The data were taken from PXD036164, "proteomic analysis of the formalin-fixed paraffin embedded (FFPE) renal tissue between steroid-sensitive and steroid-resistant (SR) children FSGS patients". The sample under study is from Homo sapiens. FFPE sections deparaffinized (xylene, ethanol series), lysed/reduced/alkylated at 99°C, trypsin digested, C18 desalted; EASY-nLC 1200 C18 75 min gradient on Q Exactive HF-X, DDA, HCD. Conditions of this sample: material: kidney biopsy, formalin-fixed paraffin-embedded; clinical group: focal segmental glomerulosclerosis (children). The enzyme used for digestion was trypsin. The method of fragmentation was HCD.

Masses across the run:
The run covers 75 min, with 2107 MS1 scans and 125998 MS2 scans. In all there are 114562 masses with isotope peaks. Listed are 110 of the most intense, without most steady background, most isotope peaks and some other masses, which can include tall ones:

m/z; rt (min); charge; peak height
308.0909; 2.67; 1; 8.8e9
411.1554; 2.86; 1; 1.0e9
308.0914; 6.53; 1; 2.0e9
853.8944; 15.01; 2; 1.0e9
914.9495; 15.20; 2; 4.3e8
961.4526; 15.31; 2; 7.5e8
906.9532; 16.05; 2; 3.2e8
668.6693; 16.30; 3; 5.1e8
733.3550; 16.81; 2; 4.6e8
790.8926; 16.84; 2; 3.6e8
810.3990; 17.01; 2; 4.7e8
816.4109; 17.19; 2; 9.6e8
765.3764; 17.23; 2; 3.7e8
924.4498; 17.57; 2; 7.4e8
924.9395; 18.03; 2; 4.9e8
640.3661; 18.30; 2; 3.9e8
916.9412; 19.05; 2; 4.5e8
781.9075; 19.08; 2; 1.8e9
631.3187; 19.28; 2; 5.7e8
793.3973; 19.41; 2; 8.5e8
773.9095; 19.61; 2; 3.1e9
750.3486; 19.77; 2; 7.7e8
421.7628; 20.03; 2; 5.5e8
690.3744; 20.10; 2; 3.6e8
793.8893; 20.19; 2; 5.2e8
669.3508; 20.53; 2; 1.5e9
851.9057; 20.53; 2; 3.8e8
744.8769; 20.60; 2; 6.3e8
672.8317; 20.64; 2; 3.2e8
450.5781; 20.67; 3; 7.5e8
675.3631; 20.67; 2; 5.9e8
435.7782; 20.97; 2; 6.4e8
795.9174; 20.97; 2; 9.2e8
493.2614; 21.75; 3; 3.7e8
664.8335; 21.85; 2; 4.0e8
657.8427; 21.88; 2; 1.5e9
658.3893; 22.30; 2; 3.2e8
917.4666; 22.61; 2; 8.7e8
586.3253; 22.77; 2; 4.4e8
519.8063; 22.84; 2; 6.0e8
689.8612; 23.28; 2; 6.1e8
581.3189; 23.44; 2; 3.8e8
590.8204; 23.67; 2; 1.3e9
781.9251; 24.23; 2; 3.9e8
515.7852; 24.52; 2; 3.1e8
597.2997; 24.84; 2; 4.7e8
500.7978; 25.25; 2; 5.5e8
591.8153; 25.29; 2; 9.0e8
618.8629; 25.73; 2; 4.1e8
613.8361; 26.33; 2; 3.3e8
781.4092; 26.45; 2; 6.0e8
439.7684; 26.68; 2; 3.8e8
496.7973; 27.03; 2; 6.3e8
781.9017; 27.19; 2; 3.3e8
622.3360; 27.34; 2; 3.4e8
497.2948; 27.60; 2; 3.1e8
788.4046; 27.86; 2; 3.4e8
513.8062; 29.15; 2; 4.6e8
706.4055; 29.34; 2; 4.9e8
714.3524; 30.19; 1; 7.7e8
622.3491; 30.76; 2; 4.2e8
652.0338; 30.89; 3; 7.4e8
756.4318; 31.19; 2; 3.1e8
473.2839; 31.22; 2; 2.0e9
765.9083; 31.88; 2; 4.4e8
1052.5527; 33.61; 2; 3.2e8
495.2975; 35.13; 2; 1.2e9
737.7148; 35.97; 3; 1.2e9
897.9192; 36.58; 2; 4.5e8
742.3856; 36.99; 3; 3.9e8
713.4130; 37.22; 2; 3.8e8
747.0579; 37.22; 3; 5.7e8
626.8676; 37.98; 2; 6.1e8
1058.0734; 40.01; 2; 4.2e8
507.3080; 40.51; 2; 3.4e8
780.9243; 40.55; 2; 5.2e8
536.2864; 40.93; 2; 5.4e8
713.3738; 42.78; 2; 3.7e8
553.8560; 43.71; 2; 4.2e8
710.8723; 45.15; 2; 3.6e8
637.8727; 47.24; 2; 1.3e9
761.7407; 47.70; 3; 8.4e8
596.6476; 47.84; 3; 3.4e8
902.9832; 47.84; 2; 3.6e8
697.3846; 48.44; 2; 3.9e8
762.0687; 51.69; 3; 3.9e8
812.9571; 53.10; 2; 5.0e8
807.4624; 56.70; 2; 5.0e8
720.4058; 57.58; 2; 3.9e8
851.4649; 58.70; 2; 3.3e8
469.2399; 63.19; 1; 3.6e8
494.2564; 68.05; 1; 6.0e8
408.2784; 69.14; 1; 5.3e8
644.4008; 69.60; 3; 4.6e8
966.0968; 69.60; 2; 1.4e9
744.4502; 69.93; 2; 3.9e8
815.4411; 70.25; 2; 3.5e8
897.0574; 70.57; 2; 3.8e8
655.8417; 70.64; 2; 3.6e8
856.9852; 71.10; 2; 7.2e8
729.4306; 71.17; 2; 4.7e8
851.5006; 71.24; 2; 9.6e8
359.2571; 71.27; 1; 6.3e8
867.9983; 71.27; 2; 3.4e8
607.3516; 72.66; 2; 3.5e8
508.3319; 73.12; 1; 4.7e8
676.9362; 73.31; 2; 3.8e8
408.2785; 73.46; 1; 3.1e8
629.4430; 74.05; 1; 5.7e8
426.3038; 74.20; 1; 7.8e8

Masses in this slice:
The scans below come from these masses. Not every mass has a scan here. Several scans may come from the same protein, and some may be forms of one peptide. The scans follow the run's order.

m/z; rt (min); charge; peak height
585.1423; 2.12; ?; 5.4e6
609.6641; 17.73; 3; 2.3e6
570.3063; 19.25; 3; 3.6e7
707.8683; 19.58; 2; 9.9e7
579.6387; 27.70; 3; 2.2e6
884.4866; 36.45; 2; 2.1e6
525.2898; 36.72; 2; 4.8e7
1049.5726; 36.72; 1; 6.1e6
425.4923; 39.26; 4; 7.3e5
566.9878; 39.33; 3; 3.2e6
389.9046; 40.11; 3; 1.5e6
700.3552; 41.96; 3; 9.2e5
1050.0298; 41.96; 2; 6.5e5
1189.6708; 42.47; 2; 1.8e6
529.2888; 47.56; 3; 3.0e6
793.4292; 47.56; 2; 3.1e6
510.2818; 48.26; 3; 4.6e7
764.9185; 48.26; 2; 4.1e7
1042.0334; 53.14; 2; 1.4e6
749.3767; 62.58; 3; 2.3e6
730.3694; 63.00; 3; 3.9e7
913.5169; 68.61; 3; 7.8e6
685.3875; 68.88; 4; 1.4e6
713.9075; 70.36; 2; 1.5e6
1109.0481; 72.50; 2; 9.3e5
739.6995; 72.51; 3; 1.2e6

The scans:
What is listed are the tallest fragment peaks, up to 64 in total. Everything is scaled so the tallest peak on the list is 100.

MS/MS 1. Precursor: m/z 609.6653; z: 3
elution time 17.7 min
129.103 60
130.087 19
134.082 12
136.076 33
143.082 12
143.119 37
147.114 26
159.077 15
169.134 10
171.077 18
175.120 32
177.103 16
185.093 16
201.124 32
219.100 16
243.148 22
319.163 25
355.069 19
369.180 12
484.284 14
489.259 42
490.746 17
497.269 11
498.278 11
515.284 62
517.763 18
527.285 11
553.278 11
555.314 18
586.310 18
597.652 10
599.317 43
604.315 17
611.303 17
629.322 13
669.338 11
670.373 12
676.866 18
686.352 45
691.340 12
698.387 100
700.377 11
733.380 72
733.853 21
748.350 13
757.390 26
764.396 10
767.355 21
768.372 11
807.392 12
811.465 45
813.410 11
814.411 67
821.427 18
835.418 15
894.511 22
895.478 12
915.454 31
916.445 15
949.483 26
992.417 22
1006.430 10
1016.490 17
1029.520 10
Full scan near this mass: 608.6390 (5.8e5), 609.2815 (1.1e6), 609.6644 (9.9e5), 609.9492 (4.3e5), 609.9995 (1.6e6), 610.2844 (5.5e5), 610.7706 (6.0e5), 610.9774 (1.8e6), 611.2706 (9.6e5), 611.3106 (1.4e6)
Top hit: AAQK[Methyl]ADVLTTGAGNPVGDK
Match probability: 80%
Also possible: AAQKAD[Methyl]VLTTGAGNPVGDK (confidence 5%)
Too few site-determining ions to place the modification firmly.
Fragment assignments, taking the likeliest candidate: 698.387 b7+, 814.411 y9+, 515.284 y5+, 129.103 y1-H2O+, 811.465 b8+, 686.352 y7+, 599.317 b6+, 915.454 y10+, 757.390 y8+, 147.114 y1+, 319.163 y3+, 243.148 a3+, 894.511 b9-H2O+, 130.087 y1-NH3+, 1016.490 y11+, 159.077 internal TG, 484.284 b5+, 629.322 y6+, 143.082 b2+, 369.180 internal PVGD, 895.478 b9-NH3+, 498.278 b10-H2O++, 527.285 b11-NH3++, 497.269 y5-H2O+

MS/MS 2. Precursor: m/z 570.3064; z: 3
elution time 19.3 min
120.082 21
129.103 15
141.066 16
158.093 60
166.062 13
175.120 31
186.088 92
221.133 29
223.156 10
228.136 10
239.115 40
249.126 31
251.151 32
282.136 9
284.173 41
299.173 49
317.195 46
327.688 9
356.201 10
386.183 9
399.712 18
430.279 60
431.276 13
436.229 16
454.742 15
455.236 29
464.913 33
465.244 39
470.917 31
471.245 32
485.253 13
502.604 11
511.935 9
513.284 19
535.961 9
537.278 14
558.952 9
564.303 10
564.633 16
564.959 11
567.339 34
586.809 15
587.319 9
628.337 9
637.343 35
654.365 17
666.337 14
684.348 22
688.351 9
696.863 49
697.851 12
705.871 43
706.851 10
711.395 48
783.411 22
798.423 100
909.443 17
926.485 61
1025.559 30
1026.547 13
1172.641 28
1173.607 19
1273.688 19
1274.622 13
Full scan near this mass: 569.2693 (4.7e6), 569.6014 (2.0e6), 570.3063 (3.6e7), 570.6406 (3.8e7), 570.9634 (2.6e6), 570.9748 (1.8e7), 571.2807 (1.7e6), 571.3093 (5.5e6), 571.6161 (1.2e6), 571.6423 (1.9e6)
Top hit: NAIHTFVQSGSHLAAR
Match probability: 99%
Fragment assignments: 798.423 y8+, 186.088 b2+, 926.485 y9+, 430.279 y4+, 158.093 a2+, 299.173 b3+, 696.863 b13++, 711.395 y7+, 317.195 y3+, 705.871 y13++, 284.173 y5++, 239.115 internal HT, 637.343 y12++, 567.339 y5+, 251.151 internal IH, 249.126 internal TF, 175.120 y1+, 470.917 y13+++, 1025.559 y10+, 455.236 y9-NH3++, 1172.641 y11+, 783.411 b7+, 684.348 b6+, 120.082 Imm-F, 1273.688 y12+, 513.284 y10++, 399.712 y8++, 654.365 y6+, 909.443 y9-NH3+, 564.633 p-NH3+++, 436.229 b4+, 586.809 y11++, 454.742 y9-H2O++, 666.337 b6-H2O+, 537.278 b5+, 485.253 internal HTFV, 223.156 internal IH-CO, 564.303 p-H2O+++, 228.136 internal VQ, 356.201 y7++, 327.688 y6++, 386.183 internal HTF, 628.337 y12-H2O++, 688.351 b13-NH3++

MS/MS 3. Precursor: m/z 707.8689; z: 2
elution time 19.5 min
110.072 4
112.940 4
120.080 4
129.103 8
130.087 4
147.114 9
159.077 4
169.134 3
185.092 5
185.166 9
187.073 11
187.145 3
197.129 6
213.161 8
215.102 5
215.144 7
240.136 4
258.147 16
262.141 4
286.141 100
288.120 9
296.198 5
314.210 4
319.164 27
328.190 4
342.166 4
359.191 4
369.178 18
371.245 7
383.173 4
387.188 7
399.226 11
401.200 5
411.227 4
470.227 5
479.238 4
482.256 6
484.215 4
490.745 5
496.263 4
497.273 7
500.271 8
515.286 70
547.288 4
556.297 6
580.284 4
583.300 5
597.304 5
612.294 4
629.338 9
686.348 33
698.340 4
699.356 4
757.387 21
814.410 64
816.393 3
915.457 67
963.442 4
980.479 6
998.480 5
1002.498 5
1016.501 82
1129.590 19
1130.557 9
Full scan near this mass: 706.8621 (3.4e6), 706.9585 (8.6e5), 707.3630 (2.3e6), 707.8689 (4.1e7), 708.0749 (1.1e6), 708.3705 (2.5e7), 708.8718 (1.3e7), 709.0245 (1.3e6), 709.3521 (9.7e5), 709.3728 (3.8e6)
Top hit: ADVLTTGAGNPVGDK
Match probability: 99%
Fragment assignments: 286.141 b3+, 1016.501 y11+, 515.286 y5+, 915.457 y10+, 814.410 y9+, 686.348 y7+, 319.164 y3+, 757.387 y8+, 1129.590 y12+, 369.178 internal PVGD, 258.147 a3+, 187.073 b2+, 399.226 b4+, 147.114 y1+, 185.166 internal VL-CO, 129.103 y1-H2O+, 500.271 b5+, 213.161 internal VL, 497.273 y5-H2O+, 197.129 internal PV, 980.479 b11-NH3+, 556.297 y12-H2O++, 215.102 internal DV, 296.198 internal VLT-H2O, 262.141 y2+, 130.087 y1-NH3+, 328.190 internal DVL, 159.077 a2+, 314.210 internal VLT, 699.356 p-NH3++, 169.134 internal PV-CO

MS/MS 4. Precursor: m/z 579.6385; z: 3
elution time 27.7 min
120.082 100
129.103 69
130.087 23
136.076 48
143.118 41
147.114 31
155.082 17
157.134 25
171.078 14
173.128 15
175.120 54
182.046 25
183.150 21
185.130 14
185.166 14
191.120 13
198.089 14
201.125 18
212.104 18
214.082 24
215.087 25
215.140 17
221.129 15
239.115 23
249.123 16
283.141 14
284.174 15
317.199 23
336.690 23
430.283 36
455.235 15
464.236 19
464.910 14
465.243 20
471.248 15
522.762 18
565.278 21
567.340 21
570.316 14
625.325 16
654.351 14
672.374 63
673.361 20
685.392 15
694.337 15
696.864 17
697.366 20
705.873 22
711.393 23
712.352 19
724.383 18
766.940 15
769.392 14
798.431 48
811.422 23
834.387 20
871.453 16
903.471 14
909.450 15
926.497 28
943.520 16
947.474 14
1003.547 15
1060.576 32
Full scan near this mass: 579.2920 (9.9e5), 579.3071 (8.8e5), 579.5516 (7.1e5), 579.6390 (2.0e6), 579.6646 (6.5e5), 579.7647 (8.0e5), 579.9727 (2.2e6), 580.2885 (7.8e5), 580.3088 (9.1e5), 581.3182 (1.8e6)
Against scan 2, this peptide measures about 28.00 Da heavier. Recurring here: that scan's y3+, y4+, y5+, y5++, y7+, y8+, y9+ and y13++. Moved by the same mass: that scan's b2+ to 214.082, b4+ to 464.236, b5+ to 565.278, b6+ to 712.352, b7+ to 811.422.
Top hit: [Formyl]-NAIHTFVQSGSHLAAR
Match probability: 85%
Fragment assignments: 120.082 Imm-F, 175.120 y1+, 798.431 y8+, 430.283 y4+, 926.497 y9+, 214.082 b2+, 711.393 y7+, 317.199 y3+, 811.422 b7+, 705.873 y13++, 567.340 y5+, 565.278 b5+, 697.366 y13-NH3++, 712.352 b6+, 464.236 b4+, 696.864 y13-H2O++, 455.235 y9-NH3++, 909.450 y9-NH3+, 694.337 b6-H2O+, 284.174 y5++, 283.141 b5++

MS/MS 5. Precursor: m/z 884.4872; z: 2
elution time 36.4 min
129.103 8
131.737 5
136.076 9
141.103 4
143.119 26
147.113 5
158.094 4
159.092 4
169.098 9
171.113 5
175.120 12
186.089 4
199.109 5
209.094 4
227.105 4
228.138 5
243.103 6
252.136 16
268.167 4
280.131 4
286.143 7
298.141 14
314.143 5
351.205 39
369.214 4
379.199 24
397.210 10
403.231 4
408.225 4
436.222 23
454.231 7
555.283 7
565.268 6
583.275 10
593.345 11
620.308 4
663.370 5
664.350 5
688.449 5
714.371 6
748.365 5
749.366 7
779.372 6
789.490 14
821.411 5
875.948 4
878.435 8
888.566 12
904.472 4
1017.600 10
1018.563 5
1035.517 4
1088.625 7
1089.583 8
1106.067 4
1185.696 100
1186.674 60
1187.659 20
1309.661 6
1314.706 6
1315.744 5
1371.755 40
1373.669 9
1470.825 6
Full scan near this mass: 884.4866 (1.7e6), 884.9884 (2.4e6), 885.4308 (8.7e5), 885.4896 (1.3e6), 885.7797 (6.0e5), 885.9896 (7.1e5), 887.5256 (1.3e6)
Top hit: EPAVGEPAEVTTTVLVR
Match probability: 99%
Fragment assignments: 1185.696 y11+, 1371.755 y13+, 143.119 internal AV-CO, 379.199 b4-H2O+, 436.222 b5-H2O+, 298.141 b3+, 789.490 y7+, 888.566 y8+, 175.120 y1+, 593.345 y11++, 1017.600 y9+, 583.275 b6+, 397.210 b4+, 169.098 internal PA, 286.143 internal VGE, 555.283 a6+, 1088.625 y10+, 454.231 b5+, 1470.825 y14+, 565.268 b6-H2O+, 688.449 y6+, 171.113 internal AV, 199.109 a2+, 369.214 a4+, 209.094 b2-H2O+, 227.105 b2+, 158.094 y1-NH3+, 268.167 internal PAV, 141.103 internal PA-CO, 280.131 b3-H2O+

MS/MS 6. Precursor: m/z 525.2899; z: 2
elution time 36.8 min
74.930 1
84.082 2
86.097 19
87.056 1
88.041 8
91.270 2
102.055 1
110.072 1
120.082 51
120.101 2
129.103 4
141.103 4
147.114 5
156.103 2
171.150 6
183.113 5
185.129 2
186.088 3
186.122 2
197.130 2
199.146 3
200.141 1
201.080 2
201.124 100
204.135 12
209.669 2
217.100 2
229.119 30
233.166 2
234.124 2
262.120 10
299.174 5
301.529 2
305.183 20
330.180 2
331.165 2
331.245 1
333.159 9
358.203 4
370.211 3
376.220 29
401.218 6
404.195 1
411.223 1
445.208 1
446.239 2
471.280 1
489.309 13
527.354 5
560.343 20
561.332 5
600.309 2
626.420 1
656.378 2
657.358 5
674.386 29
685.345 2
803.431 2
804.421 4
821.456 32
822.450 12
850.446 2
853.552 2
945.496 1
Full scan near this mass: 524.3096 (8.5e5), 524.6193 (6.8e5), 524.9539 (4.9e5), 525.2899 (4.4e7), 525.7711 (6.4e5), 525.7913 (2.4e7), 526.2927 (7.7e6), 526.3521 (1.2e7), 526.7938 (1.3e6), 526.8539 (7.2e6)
Top hit: DLFNAIATGK
Match probability: 99%
Fragment assignments: 201.124 a2+, 120.082 Imm-F, 821.456 y8+, 229.119 b2+, 376.220 y4+, 674.386 y7+, 305.183 y3+, 560.343 y6+, 86.097 Imm-L/I, 489.309 y5+, 204.135 y2+, 262.120 internal FN, 333.159 internal FNA, 88.041 a1+, 657.358 y7-NH3+, 147.114 y1+, 299.174 internal NAI, 804.421 y8-NH3+, 129.103 y1-H2O+, 370.211 internal NAIA, 186.088 internal NA, 446.239 internal LFNA, 185.129 internal AI, 234.124 internal FN-CO, 84.082 Imm-K-NH3, 656.378 y7-H2O+, 87.056 Imm-N

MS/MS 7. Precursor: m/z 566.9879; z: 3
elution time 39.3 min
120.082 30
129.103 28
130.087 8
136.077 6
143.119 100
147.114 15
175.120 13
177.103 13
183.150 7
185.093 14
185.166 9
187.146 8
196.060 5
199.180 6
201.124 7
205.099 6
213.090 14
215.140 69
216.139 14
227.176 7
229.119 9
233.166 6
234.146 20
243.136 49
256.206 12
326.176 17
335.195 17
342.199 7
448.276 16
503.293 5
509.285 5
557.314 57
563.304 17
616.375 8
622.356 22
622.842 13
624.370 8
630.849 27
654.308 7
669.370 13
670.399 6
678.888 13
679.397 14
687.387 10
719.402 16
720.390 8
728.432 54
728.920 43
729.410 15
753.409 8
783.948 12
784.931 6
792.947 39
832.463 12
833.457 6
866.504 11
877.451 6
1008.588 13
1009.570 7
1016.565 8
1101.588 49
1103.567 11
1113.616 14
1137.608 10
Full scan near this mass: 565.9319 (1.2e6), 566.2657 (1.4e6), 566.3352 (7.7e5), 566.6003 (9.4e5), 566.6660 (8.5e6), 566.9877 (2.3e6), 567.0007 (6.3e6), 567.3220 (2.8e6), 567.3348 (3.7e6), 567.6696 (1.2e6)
Top hit: DPILFPSFIHSQK[Methyl]R
Match probability: 85%
Fragment assignments: 557.314 y9++, 120.082 Imm-F, 630.849 y10++, 335.195 y5++, 326.176 b3+, 1113.616 y9+, 213.090 b2+, 185.093 a2+, 669.370 y5+, 175.120 y1+, 783.948 y13-NH3++, 687.387 y11++, 1016.565 y8+

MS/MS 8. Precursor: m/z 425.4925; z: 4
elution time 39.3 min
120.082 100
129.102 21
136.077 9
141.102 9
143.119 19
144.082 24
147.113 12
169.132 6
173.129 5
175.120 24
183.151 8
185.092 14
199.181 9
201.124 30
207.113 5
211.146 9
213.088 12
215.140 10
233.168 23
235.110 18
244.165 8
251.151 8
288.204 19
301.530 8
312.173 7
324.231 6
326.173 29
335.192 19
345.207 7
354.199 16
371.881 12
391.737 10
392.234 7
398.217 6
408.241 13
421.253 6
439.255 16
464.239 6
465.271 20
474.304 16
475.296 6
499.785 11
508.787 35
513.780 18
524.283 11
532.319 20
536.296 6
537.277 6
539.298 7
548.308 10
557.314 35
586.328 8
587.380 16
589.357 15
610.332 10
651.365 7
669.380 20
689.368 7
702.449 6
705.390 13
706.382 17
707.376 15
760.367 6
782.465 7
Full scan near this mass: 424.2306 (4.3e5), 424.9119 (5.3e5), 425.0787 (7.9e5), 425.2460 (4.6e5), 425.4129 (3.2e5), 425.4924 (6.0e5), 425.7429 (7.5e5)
The same neutral mass as scan 7, in a different charge state and at about the same time. Shared peaks include that scan's b2+, b3+, y1+, y5+, y5++ and y9++.
Top hit: DPILFPSFIHSQK[Methyl]R
Match probability: 85%
Fragment assignments: 120.082 Imm-F, 508.787 y8++, 557.314 y9++, 326.173 b3+, 175.120 y1+, 669.380 y5+, 465.271 y7++, 532.319 y4+, 335.192 y5++, 235.110 internal SF, 439.255 b4+, 185.092 a2+, 371.881 y9+++, 213.088 b2+, 499.785 y8-H2O++, 548.308 y9-H2O++, 391.737 y6++, 211.146 internal PI, 251.151 internal IH, 183.151 internal PI-CO, 586.328 b5+, 651.365 y5-H2O+, 782.465 y6+, 398.217 internal FIH, 324.231 internal PIL, 421.253 b4-H2O+, 207.113 internal SF-CO

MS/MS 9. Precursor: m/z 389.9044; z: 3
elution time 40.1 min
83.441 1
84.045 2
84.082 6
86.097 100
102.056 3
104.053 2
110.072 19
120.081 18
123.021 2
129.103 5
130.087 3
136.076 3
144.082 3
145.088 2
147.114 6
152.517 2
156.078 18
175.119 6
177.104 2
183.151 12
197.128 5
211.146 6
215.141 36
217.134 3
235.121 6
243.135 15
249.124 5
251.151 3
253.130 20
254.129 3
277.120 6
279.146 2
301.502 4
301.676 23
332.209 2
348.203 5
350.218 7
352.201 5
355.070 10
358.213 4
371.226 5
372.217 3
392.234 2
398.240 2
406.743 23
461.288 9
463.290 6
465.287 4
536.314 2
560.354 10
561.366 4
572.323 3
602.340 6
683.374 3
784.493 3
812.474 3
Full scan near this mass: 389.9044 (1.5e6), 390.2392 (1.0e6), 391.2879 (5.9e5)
Top hit: no peptide assigned

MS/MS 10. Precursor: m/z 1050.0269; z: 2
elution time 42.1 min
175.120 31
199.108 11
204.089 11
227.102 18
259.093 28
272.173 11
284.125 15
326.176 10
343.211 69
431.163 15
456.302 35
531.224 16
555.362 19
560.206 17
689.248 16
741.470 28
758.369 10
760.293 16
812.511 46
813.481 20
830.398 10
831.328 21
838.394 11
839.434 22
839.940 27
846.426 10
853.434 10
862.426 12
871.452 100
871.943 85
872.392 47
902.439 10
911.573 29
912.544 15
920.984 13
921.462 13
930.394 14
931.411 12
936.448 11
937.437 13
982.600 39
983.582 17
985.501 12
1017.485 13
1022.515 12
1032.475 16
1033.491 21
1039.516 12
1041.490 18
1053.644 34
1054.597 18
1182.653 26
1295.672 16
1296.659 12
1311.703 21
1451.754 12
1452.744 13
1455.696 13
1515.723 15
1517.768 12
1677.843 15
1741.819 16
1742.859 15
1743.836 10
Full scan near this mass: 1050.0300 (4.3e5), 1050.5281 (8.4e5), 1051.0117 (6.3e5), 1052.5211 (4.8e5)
Top hit: EEVPEGM[Oxidation]EEAAVASVVLPAR
Match probability: 99%
Fragment assignments: 871.452 y17++, 343.211 y3+, 812.511 y8+, 982.600 y10+, 456.302 y4+, 1053.644 y11+, 175.120 y1+, 911.573 y9+, 259.093 b2+, 741.470 y7+, 555.362 y5+, 1041.490 p-NH3++, 560.206 internal PEGM[Oxidation]E, 689.248 internal PEGM[Oxidation]EE, 284.125 internal PEG, 431.163 internal PEGM[Oxidation], 920.984 y18++, 985.501 y19++, 862.426 y17-H2O++

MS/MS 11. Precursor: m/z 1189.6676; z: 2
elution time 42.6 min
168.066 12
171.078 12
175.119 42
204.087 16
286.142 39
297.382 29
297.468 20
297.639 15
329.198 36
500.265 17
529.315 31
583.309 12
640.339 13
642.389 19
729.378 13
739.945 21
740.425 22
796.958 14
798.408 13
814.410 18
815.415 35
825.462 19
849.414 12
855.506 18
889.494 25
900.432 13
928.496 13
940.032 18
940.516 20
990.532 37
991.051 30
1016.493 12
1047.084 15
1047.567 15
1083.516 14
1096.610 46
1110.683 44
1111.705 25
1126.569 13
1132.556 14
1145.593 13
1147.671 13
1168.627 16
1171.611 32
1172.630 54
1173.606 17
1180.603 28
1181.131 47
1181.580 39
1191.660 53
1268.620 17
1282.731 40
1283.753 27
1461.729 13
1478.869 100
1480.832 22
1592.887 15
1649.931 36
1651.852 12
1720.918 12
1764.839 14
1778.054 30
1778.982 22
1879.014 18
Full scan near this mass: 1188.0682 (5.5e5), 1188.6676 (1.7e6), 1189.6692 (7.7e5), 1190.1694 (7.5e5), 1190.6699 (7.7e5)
Compared with scan 3, the neutral mass is about 963.60 Da heavier. The peaks in common include scan 3's b3+ and b5+. Shifted by that mass: scan 3's y5+ to 1478.869 (y14+ here), y7+ to 1649.931 (y16+ here), y10+ to 1879.014 (y19+ here).
Top hit: ADVLTTGAGNPVGDK[Methyl]LNVITVGPR
Match probability: 85%
Fragment assignments: 1478.869 y14+, 1181.131 p-NH3++, 1096.610 y22++, 1110.683 y10+, 175.119 y1+, 1282.731 y12+, 286.142 b3+, 990.532 y20++, 1649.931 y16+, 329.198 y3+, 529.315 y5+, 889.494 y18++, 739.945 y14++, 642.389 y6+, 825.462 y16++, 855.506 y8+, 940.032 y19++, 1879.014 y19+, 500.265 b5+, 1268.620 b14+, 1592.887 y15+, 1047.084 y21++, 796.958 y15++, 640.339 b7-H2O+, 900.432 b10+, 729.378 b8+, 583.309 b6-H2O+

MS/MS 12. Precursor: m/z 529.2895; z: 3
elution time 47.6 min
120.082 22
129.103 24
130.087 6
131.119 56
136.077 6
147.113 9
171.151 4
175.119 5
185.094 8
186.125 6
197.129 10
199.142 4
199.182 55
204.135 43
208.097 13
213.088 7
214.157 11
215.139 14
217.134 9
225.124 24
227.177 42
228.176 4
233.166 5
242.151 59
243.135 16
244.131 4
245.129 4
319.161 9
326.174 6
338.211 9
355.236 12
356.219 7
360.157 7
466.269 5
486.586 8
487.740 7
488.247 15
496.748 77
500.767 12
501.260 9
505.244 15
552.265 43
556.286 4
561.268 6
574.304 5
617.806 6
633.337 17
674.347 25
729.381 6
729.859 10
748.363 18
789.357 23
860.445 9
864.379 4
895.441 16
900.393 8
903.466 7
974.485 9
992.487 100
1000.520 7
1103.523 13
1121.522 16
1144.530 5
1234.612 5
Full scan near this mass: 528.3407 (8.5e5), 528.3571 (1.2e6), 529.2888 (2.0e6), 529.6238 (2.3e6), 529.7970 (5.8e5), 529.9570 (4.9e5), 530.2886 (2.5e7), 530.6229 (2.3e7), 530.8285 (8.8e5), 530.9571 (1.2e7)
Top hit: DPILFPSFIH[Carbamidomethyl]SQK
Match probability: 40%
Fragment assignments: 129.103 y1-H2O+, 120.082 Imm-F, 500.767 y8++, 147.113 y1+, 185.094 a2+, 1000.520 y8+, 903.466 y7+, 213.088 b2+, 130.087 y1-NH3+, 326.174 b3+, 574.304 y9++, 556.286 y4+

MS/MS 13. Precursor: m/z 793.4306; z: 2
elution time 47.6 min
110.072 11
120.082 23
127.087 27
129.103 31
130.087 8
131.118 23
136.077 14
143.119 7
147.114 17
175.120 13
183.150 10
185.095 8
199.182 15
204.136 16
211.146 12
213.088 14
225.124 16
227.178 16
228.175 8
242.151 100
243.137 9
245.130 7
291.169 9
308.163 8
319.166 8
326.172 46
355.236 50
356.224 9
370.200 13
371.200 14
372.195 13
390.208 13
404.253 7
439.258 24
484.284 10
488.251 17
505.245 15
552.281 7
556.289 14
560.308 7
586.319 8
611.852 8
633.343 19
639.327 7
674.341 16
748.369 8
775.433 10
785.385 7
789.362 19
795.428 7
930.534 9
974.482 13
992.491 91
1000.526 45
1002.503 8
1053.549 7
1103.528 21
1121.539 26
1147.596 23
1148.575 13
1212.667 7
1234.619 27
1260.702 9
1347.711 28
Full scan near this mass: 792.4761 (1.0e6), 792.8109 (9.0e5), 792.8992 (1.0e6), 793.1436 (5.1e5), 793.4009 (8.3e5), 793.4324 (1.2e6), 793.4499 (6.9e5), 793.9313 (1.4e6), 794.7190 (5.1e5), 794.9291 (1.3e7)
Relative to scan 8, the neutral mass is about 113.09 Da lighter. Recurring here: scan 8's b2+, b3+ and b4+. Moved by the same mass: that scan's y5+ to 556.289 (y4+ here).
Top hit: DPILFPSFIH[Carbamidomethyl]SQK
Match probability: 70%
Fragment assignments: 326.172 b3+, 1000.526 y8+, 129.103 y1-H2O+, 439.258 b4+, 1147.596 y9+, 120.082 Imm-F, 147.114 y1+, 213.088 b2+, 556.289 y4+, 110.072 Imm-H, 130.087 y1-NH3+, 308.163 b3-H2O+, 185.095 a2+, 639.327 internal PSFIH[Carbamidomethyl]

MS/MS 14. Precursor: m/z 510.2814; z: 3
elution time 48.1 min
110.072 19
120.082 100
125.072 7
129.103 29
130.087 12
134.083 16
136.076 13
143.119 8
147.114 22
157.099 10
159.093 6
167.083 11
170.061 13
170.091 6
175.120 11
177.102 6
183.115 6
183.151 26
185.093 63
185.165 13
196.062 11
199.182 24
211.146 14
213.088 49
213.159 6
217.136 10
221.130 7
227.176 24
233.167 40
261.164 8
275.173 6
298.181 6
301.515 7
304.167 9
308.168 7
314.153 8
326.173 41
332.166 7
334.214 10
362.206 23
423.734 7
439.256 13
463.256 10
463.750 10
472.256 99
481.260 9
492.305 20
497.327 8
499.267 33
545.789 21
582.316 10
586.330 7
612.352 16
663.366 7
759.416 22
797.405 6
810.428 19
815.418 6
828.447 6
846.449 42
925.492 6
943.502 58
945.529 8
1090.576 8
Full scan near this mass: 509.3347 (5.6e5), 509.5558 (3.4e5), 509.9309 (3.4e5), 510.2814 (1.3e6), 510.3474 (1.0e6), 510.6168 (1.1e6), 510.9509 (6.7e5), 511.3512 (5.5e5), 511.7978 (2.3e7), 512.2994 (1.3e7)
Against scan 8, the neutral mass is about 170.12 Da lighter. The peaks in common include scan 8's b2+, b3+, b4+ and b5+. Moved by the same mass, divided by the ion's charge: scan 8's y4+ to 362.206 (y3+ here), y5+ to 499.267 (y4+ here), y6+ to 612.352 (y5+ here), y8++ to 423.734 (y7++ here), y9++ to 472.256 (y8++ here).
Top hit: DPILFPSFIHSQK
Match probability: 99%
Fragment assignments: 120.082 Imm-F, 472.256 y8++, 185.093 a2+, 943.502 y8+, 213.088 b2+, 846.449 y7+, 326.173 b3+, 499.267 y4+, 129.103 y1-H2O+, 183.151 internal PI-CO, 227.176 internal IL, 199.182 internal IL-CO, 362.206 y3+, 147.114 y1+, 759.416 y6+, 545.789 y9++, 110.072 Imm-H, 612.352 y5+, 211.146 internal PI, 439.256 b4+, 130.087 y1-NH3+, 463.256 y8-H2O++, 481.260 y4-H2O+, 1090.576 y9+, 423.734 y7++, 586.330 b5+, 275.173 y2+, 298.181 a3+, 925.492 y8-H2O+, 828.447 y7-H2O+

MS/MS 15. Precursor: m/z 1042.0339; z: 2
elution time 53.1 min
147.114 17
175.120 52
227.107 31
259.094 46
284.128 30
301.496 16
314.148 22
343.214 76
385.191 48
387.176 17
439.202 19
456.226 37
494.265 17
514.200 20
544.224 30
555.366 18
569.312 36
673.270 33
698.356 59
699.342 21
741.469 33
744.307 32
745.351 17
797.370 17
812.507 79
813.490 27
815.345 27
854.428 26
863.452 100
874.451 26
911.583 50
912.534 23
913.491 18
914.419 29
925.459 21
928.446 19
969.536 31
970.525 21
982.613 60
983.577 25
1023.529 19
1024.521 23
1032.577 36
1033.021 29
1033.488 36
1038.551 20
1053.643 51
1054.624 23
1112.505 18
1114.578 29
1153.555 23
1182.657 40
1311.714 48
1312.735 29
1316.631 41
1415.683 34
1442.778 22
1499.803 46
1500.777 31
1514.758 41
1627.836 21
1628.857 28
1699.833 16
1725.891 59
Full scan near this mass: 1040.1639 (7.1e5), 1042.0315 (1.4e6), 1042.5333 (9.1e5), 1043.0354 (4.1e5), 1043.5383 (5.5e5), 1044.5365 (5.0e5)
Relative to scan 10, this peptide measures about 15.99 Da lighter. Recurring here: that scan's y1+, y3+, y5+, y7+, y8+, y9+, y10+ and y11+. Shifted by that mass, divided by the ion's charge: scan 10's y17++ to 863.452.
Top hit: EEVPEGMEEAAVASVVLPAR
Match probability: 99%
Fragment assignments: 863.452 y17++, 812.507 y8+, 343.214 y3+, 982.613 y10+, 1725.891 y17+, 175.120 y1+, 1053.643 y11+, 911.583 y9+, 1499.803 y15+, 259.094 b2+, 741.469 y7+, 284.128 internal PEG, 1033.021 p-H2O++, 1628.857 y16+, 1442.778 y14+, 555.366 y5+

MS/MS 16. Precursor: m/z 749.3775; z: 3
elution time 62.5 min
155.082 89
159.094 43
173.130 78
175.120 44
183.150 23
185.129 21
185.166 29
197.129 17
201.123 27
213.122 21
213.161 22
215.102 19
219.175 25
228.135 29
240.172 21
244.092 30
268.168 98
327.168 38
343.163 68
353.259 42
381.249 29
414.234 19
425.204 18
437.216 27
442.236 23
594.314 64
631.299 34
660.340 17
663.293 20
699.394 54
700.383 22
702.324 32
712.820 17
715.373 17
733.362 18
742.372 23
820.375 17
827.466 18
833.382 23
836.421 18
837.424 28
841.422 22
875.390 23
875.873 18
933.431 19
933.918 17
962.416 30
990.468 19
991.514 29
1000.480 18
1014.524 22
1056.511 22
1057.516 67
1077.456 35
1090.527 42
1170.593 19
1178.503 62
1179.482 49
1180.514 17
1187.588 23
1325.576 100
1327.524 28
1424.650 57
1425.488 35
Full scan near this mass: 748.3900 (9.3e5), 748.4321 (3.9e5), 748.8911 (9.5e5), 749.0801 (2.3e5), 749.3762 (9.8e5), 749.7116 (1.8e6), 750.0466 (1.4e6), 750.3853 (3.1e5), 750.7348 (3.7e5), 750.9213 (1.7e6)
Top hit: GPLLVQDVVFTDEMAH[Carbamidomethyl]FDR
Match probability: 90%
Fragment assignments: 1325.576 y10+, 268.168 b3+, 155.082 b2+, 343.163 y5-NH3++, 1178.503 y9+, 1424.650 y11+, 175.120 y1+, 353.259 a4+, 1077.456 y8+, 631.299 y4+, 702.324 y5+, 962.416 y7+, 381.249 b4+, 437.216 y3+, 875.390 y14-NH3++, 442.236 internal VQDV, 833.382 y6+, 240.172 a3+, 663.293 y10++, 933.431 y15++, 712.820 y11++

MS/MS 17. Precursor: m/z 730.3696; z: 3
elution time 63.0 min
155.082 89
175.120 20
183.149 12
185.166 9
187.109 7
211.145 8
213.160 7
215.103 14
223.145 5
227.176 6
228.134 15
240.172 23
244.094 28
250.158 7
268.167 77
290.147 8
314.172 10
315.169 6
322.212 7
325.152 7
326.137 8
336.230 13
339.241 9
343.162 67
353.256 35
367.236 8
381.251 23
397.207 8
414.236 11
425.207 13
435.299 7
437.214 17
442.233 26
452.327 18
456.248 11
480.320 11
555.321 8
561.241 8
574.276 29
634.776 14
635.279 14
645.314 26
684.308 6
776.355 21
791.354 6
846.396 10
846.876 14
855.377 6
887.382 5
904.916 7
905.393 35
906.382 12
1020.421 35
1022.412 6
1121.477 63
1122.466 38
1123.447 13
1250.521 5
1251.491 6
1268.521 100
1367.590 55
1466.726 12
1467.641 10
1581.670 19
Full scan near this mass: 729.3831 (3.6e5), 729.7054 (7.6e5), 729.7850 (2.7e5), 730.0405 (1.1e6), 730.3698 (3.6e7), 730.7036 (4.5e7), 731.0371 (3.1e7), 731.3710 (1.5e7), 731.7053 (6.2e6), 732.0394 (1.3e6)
Compared with scan 16, this peptide measures about 57.02 Da lighter. The peaks in common include scan 16's b2+, b3+, b4+, y1+ and y3+. Shifted by that mass: that scan's y4+ to 574.276, y5+ to 645.314, y6+ to 776.355, y7+ to 905.393, y8+ to 1020.421.
Top hit: GPLLVQDVVFTDEMAHFDR
Match probability: 99%
Fragment assignments: 1268.521 y10+, 155.082 b2+, 268.167 b3+, 343.162 internal VQD, 1121.477 y9+, 1367.590 y11+, 1020.421 y8+, 353.256 a4+, 905.393 y7+, 574.276 y4+, 244.094 internal QD, 442.233 internal VQDV, 645.314 y5+, 381.251 b4+, 240.172 a3+, 776.355 y6+, 175.120 y1+, 452.327 a5+, 437.214 y3+, 228.134 internal VQ, 215.103 internal DV, 635.279 y10++ 13C, 846.876 y14-NH3++, 634.776 y10++, 183.149 internal PL-CO, 480.320 b5+, 456.248 internal LVQD, 314.172 internal DVV, 185.166 internal LV-CO, 211.145 internal PL, 561.241 y9++, 290.147 y2+, 904.916 y15++, 250.158 b3-H2O+, 213.160 internal LV, 187.109 internal DV-CO, 684.308 y11++, 855.377 y14++, 227.176 internal LL, 791.354 y13++, 1250.521 y10-H2O+, 887.382 y7-H2O+

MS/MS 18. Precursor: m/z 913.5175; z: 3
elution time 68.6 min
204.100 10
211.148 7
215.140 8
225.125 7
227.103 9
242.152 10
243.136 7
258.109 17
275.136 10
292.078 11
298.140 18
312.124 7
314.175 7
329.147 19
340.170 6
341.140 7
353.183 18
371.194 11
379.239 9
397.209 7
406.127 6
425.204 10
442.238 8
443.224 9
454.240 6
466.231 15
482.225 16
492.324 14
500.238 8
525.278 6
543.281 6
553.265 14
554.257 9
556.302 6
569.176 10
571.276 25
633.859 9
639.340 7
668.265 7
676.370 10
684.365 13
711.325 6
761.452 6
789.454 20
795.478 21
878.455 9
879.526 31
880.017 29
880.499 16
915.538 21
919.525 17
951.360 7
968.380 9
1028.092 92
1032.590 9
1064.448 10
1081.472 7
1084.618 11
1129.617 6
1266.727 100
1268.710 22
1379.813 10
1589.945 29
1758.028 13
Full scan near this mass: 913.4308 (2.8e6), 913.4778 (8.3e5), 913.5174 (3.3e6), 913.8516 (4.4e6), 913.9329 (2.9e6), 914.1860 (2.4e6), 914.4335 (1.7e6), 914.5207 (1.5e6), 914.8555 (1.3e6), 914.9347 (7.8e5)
Top hit: ELQEALPEAPAPLLPHITATSLLGTR
Match probability: 90%
Fragment assignments: 1266.727 y12+, 1028.092 y20++, 879.526 y17++, 1589.945 y15+, 571.276 b5+, 795.478 y15++, 329.147 internal QEA, 298.140 internal PEA, 353.183 b3-H2O+, 258.109 internal QE, 919.525 y9+, 482.225 b4-H2O+, 466.231 internal PEAPA, 492.324 internal PAPLL, 553.265 b5-H2O+, 684.365 b6+, 1758.028 y17+, 371.194 b3+, 1084.618 y21++, 1379.813 y13+, 242.152 internal LQ, 554.257 b5-NH3+, 379.239 internal PAPL, 227.103 internal PE, 633.859 y12++, 215.140 a2+, 500.238 b4+, 211.148 internal LP, 243.136 b2+, 225.125 b2-H2O+, 314.175 internal EAL, 543.281 a5+

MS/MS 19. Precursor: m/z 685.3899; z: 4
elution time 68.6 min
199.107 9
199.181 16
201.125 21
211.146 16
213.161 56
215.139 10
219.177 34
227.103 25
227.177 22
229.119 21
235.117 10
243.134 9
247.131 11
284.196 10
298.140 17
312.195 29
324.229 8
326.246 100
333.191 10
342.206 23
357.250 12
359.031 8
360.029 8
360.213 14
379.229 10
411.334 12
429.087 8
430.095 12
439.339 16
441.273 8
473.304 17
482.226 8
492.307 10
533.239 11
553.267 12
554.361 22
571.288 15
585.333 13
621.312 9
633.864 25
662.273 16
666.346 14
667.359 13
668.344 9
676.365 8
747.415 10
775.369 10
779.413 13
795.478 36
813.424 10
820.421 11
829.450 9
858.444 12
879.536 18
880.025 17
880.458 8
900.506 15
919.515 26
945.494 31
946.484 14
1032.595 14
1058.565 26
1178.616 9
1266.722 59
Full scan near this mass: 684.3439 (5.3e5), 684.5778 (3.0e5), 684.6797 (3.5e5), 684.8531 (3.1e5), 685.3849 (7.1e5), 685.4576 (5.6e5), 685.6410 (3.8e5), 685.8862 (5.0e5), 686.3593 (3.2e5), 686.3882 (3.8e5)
Same neutral mass as scan 18, at another charge and at about the same time. Recurring here: that scan's b2+, y9+, y12+, y12++ and y15++.
Top hit: ELQEALPEAPAPLLPHITATSLLGTR
Match probability: 90%
Fragment assignments: 1266.722 y12+, 795.478 y15++, 919.515 y9+, 633.864 y12++, 298.140 internal PEA, 666.346 b6-H2O+, 1032.595 y10+, 585.333 y11++, 553.267 b5-H2O+, 284.196 internal LLG, 333.191 y3+, 215.139 a2+, 243.134 b2+, 324.229 internal PLL, 482.226 b4-H2O+

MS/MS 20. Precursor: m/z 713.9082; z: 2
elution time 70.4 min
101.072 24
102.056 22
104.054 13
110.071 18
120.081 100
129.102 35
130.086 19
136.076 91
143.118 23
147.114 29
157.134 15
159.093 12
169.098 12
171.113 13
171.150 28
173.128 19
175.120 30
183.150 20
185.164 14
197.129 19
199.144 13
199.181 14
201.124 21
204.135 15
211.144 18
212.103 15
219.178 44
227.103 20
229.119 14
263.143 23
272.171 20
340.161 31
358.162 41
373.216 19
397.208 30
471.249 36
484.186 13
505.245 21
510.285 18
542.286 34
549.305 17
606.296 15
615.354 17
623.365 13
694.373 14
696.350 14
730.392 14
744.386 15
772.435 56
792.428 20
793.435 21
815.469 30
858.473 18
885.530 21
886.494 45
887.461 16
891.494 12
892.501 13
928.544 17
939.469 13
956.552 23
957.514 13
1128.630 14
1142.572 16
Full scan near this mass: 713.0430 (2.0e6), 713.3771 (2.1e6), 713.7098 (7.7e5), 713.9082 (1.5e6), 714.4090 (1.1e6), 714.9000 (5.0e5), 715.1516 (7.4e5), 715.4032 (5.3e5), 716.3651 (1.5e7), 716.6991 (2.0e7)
Top hit: [Formyl]-LSELALGAASLTPR
Match probability: 90%
Fragment assignments: 772.435 y8+, 358.162 b3+, 471.249 b4+, 542.286 b5+, 175.120 y1+, 956.552 y10+, 102.056 Imm-E, 885.530 y9+, 201.124 a2+, 272.171 y2+, 373.216 y3+, 229.119 b2+, 694.373 b7-H2O+

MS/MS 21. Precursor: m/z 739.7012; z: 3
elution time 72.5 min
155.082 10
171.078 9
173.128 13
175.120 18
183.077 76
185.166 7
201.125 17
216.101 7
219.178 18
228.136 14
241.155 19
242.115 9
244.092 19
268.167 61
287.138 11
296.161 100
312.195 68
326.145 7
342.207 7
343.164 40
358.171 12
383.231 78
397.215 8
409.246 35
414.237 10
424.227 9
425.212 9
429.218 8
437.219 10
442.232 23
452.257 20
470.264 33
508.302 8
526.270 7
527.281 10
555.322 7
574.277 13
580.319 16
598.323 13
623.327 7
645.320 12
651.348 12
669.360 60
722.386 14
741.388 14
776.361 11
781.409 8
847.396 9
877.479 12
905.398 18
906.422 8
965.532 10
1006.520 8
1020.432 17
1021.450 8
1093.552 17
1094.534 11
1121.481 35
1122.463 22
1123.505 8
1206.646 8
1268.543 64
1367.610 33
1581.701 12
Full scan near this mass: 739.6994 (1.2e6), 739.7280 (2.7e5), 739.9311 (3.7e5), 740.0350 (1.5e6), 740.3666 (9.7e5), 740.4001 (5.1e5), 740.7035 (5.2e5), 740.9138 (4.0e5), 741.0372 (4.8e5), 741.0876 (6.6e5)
Relative to scan 17, the neutral mass is about 27.99 Da heavier. Recurring here: scan 17's y4+, y5+, y6+, y7+, y8+, y9+, y10+ and y11+. Shifted by that mass: scan 17's b2+ to 183.077, b3+ to 296.161, b4+ to 409.246.
Top hit: [Formyl]-GPLLVQDVVFTDEMAHFDR
Match probability: 85%
Fragment assignments: 296.161 b3+, 183.077 b2+, 1268.543 y10+, 268.167 a3+, 343.164 internal VQD, 409.246 b4+, 1121.481 y9+, 1367.610 y11+, 442.232 internal VQDV, 244.092 internal QD, 175.120 y1+, 905.398 y7+, 1020.432 y8+, 228.136 internal VQ, 574.277 y4+, 645.320 y5+, 1581.701 y13+, 776.361 y6+, 155.082 a2+, 437.219 y3+, 216.101 internal QD-CO

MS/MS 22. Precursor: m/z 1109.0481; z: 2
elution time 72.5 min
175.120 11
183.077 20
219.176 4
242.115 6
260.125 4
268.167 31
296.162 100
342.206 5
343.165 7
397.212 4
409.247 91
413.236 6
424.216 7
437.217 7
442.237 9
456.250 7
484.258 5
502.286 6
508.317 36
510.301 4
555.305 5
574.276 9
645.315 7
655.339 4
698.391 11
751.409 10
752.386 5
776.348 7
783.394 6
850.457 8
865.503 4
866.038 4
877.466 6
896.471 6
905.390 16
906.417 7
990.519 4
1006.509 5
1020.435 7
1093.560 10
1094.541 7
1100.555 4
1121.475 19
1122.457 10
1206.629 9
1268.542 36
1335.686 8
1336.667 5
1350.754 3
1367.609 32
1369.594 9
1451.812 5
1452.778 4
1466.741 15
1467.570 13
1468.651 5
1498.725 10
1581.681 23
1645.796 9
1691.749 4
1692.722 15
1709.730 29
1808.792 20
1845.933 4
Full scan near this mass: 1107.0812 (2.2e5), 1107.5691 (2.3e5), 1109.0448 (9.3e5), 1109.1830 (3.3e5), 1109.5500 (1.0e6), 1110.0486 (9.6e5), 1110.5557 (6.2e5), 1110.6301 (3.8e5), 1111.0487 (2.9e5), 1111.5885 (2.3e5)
The same neutral mass as scan 21, at another charge and at about the same time. The peaks in common include scan 21's y5+, y6+, y7+, y8+, y9+, y10+, y11+ and y13+.
Top hit: [Formyl]-GPLLVQDVVFTDEMAHFDR
Match probability: 90%
Fragment assignments: 296.162 b3+, 409.247 b4+, 1268.542 y10+, 508.317 b5+, 1367.609 y11+, 268.167 a3+, 1709.730 y14+, 1581.681 y13+, 183.077 b2+, 1121.475 y9+, 905.390 y7+, 1692.722 y14-NH3+, 175.120 y1+, 751.409 b7+, 574.276 y4+, 850.457 b8+, 776.348 y6+, 645.315 y5+, 1020.435 y8+, 437.217 y3+, 343.165 internal VQD, 456.250 internal LVQD, 1691.749 y14-H2O+

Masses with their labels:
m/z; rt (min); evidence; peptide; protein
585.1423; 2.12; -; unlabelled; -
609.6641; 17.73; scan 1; AAQK[Methyl]ADVLTTGAGNPVGDK (site uncertain); CAT
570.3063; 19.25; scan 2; NAIHTFVQSGSHLAAR; CAT
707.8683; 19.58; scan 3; ADVLTTGAGNPVGDK; CAT
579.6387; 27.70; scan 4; [Formyl]-NAIHTFVQSGSHLAAR; CAT
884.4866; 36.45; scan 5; EPAVGEPAEVTTTVLVR; ICAM1
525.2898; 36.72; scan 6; DLFNAIATGK; CAT
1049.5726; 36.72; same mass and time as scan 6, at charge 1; DLFNAIATGK; CAT
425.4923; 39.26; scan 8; DPILFPSFIHSQK[Methyl]R; CAT
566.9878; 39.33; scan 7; DPILFPSFIHSQK[Methyl]R; CAT
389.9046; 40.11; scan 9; unlabelled; -
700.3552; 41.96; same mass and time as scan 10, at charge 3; EEVPEGM[Oxidation]EEAAVASVVLPAR; BCL2L13
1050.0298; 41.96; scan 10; EEVPEGM[Oxidation]EEAAVASVVLPAR; BCL2L13
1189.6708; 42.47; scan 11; ADVLTTGAGNPVGDK[Methyl]LNVITVGPR; CAT
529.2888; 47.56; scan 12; DPILFPSFIH[Carbamidomethyl]SQK (only a guess); CAT, if the peptide is right
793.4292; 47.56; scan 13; DPILFPSFIH[Carbamidomethyl]SQK (uncertain); CAT, if the peptide is right
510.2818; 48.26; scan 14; DPILFPSFIHSQK; CAT
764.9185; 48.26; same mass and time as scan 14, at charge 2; DPILFPSFIHSQK; CAT
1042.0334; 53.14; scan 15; EEVPEGMEEAAVASVVLPAR; BCL2L13
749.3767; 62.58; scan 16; GPLLVQDVVFTDEMAH[Carbamidomethyl]FDR; CAT
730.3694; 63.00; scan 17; GPLLVQDVVFTDEMAHFDR; CAT
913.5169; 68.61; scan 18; ELQEALPEAPAPLLPHITATSLLGTR; BCL2L13
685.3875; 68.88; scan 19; ELQEALPEAPAPLLPHITATSLLGTR; BCL2L13
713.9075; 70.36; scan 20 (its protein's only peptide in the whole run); [Formyl]-LSELALGAASLTPR; SLC34A3 (rests on one peptide)
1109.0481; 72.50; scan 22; [Formyl]-GPLLVQDVVFTDEMAHFDR; CAT
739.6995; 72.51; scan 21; [Formyl]-GPLLVQDVVFTDEMAHFDR; CAT

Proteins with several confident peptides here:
- Scans 1, 2, 3, 4, 6, 7, 8, 11, 14, 16, 17, 21 and 22: 8 peptides of Catalase (CAT, P04040). These scans cover residues 20-66, 157-170, 264-273 and 507-522 of its 527 residues. Scans 12 and 13 may belong here too.
- Scans 10, 15, 18 and 19: 2 peptides of Bcl-2-like protein 13 (BCL2L13, Q9BXK5). These scans cover residues 313-358 of its 485 residues.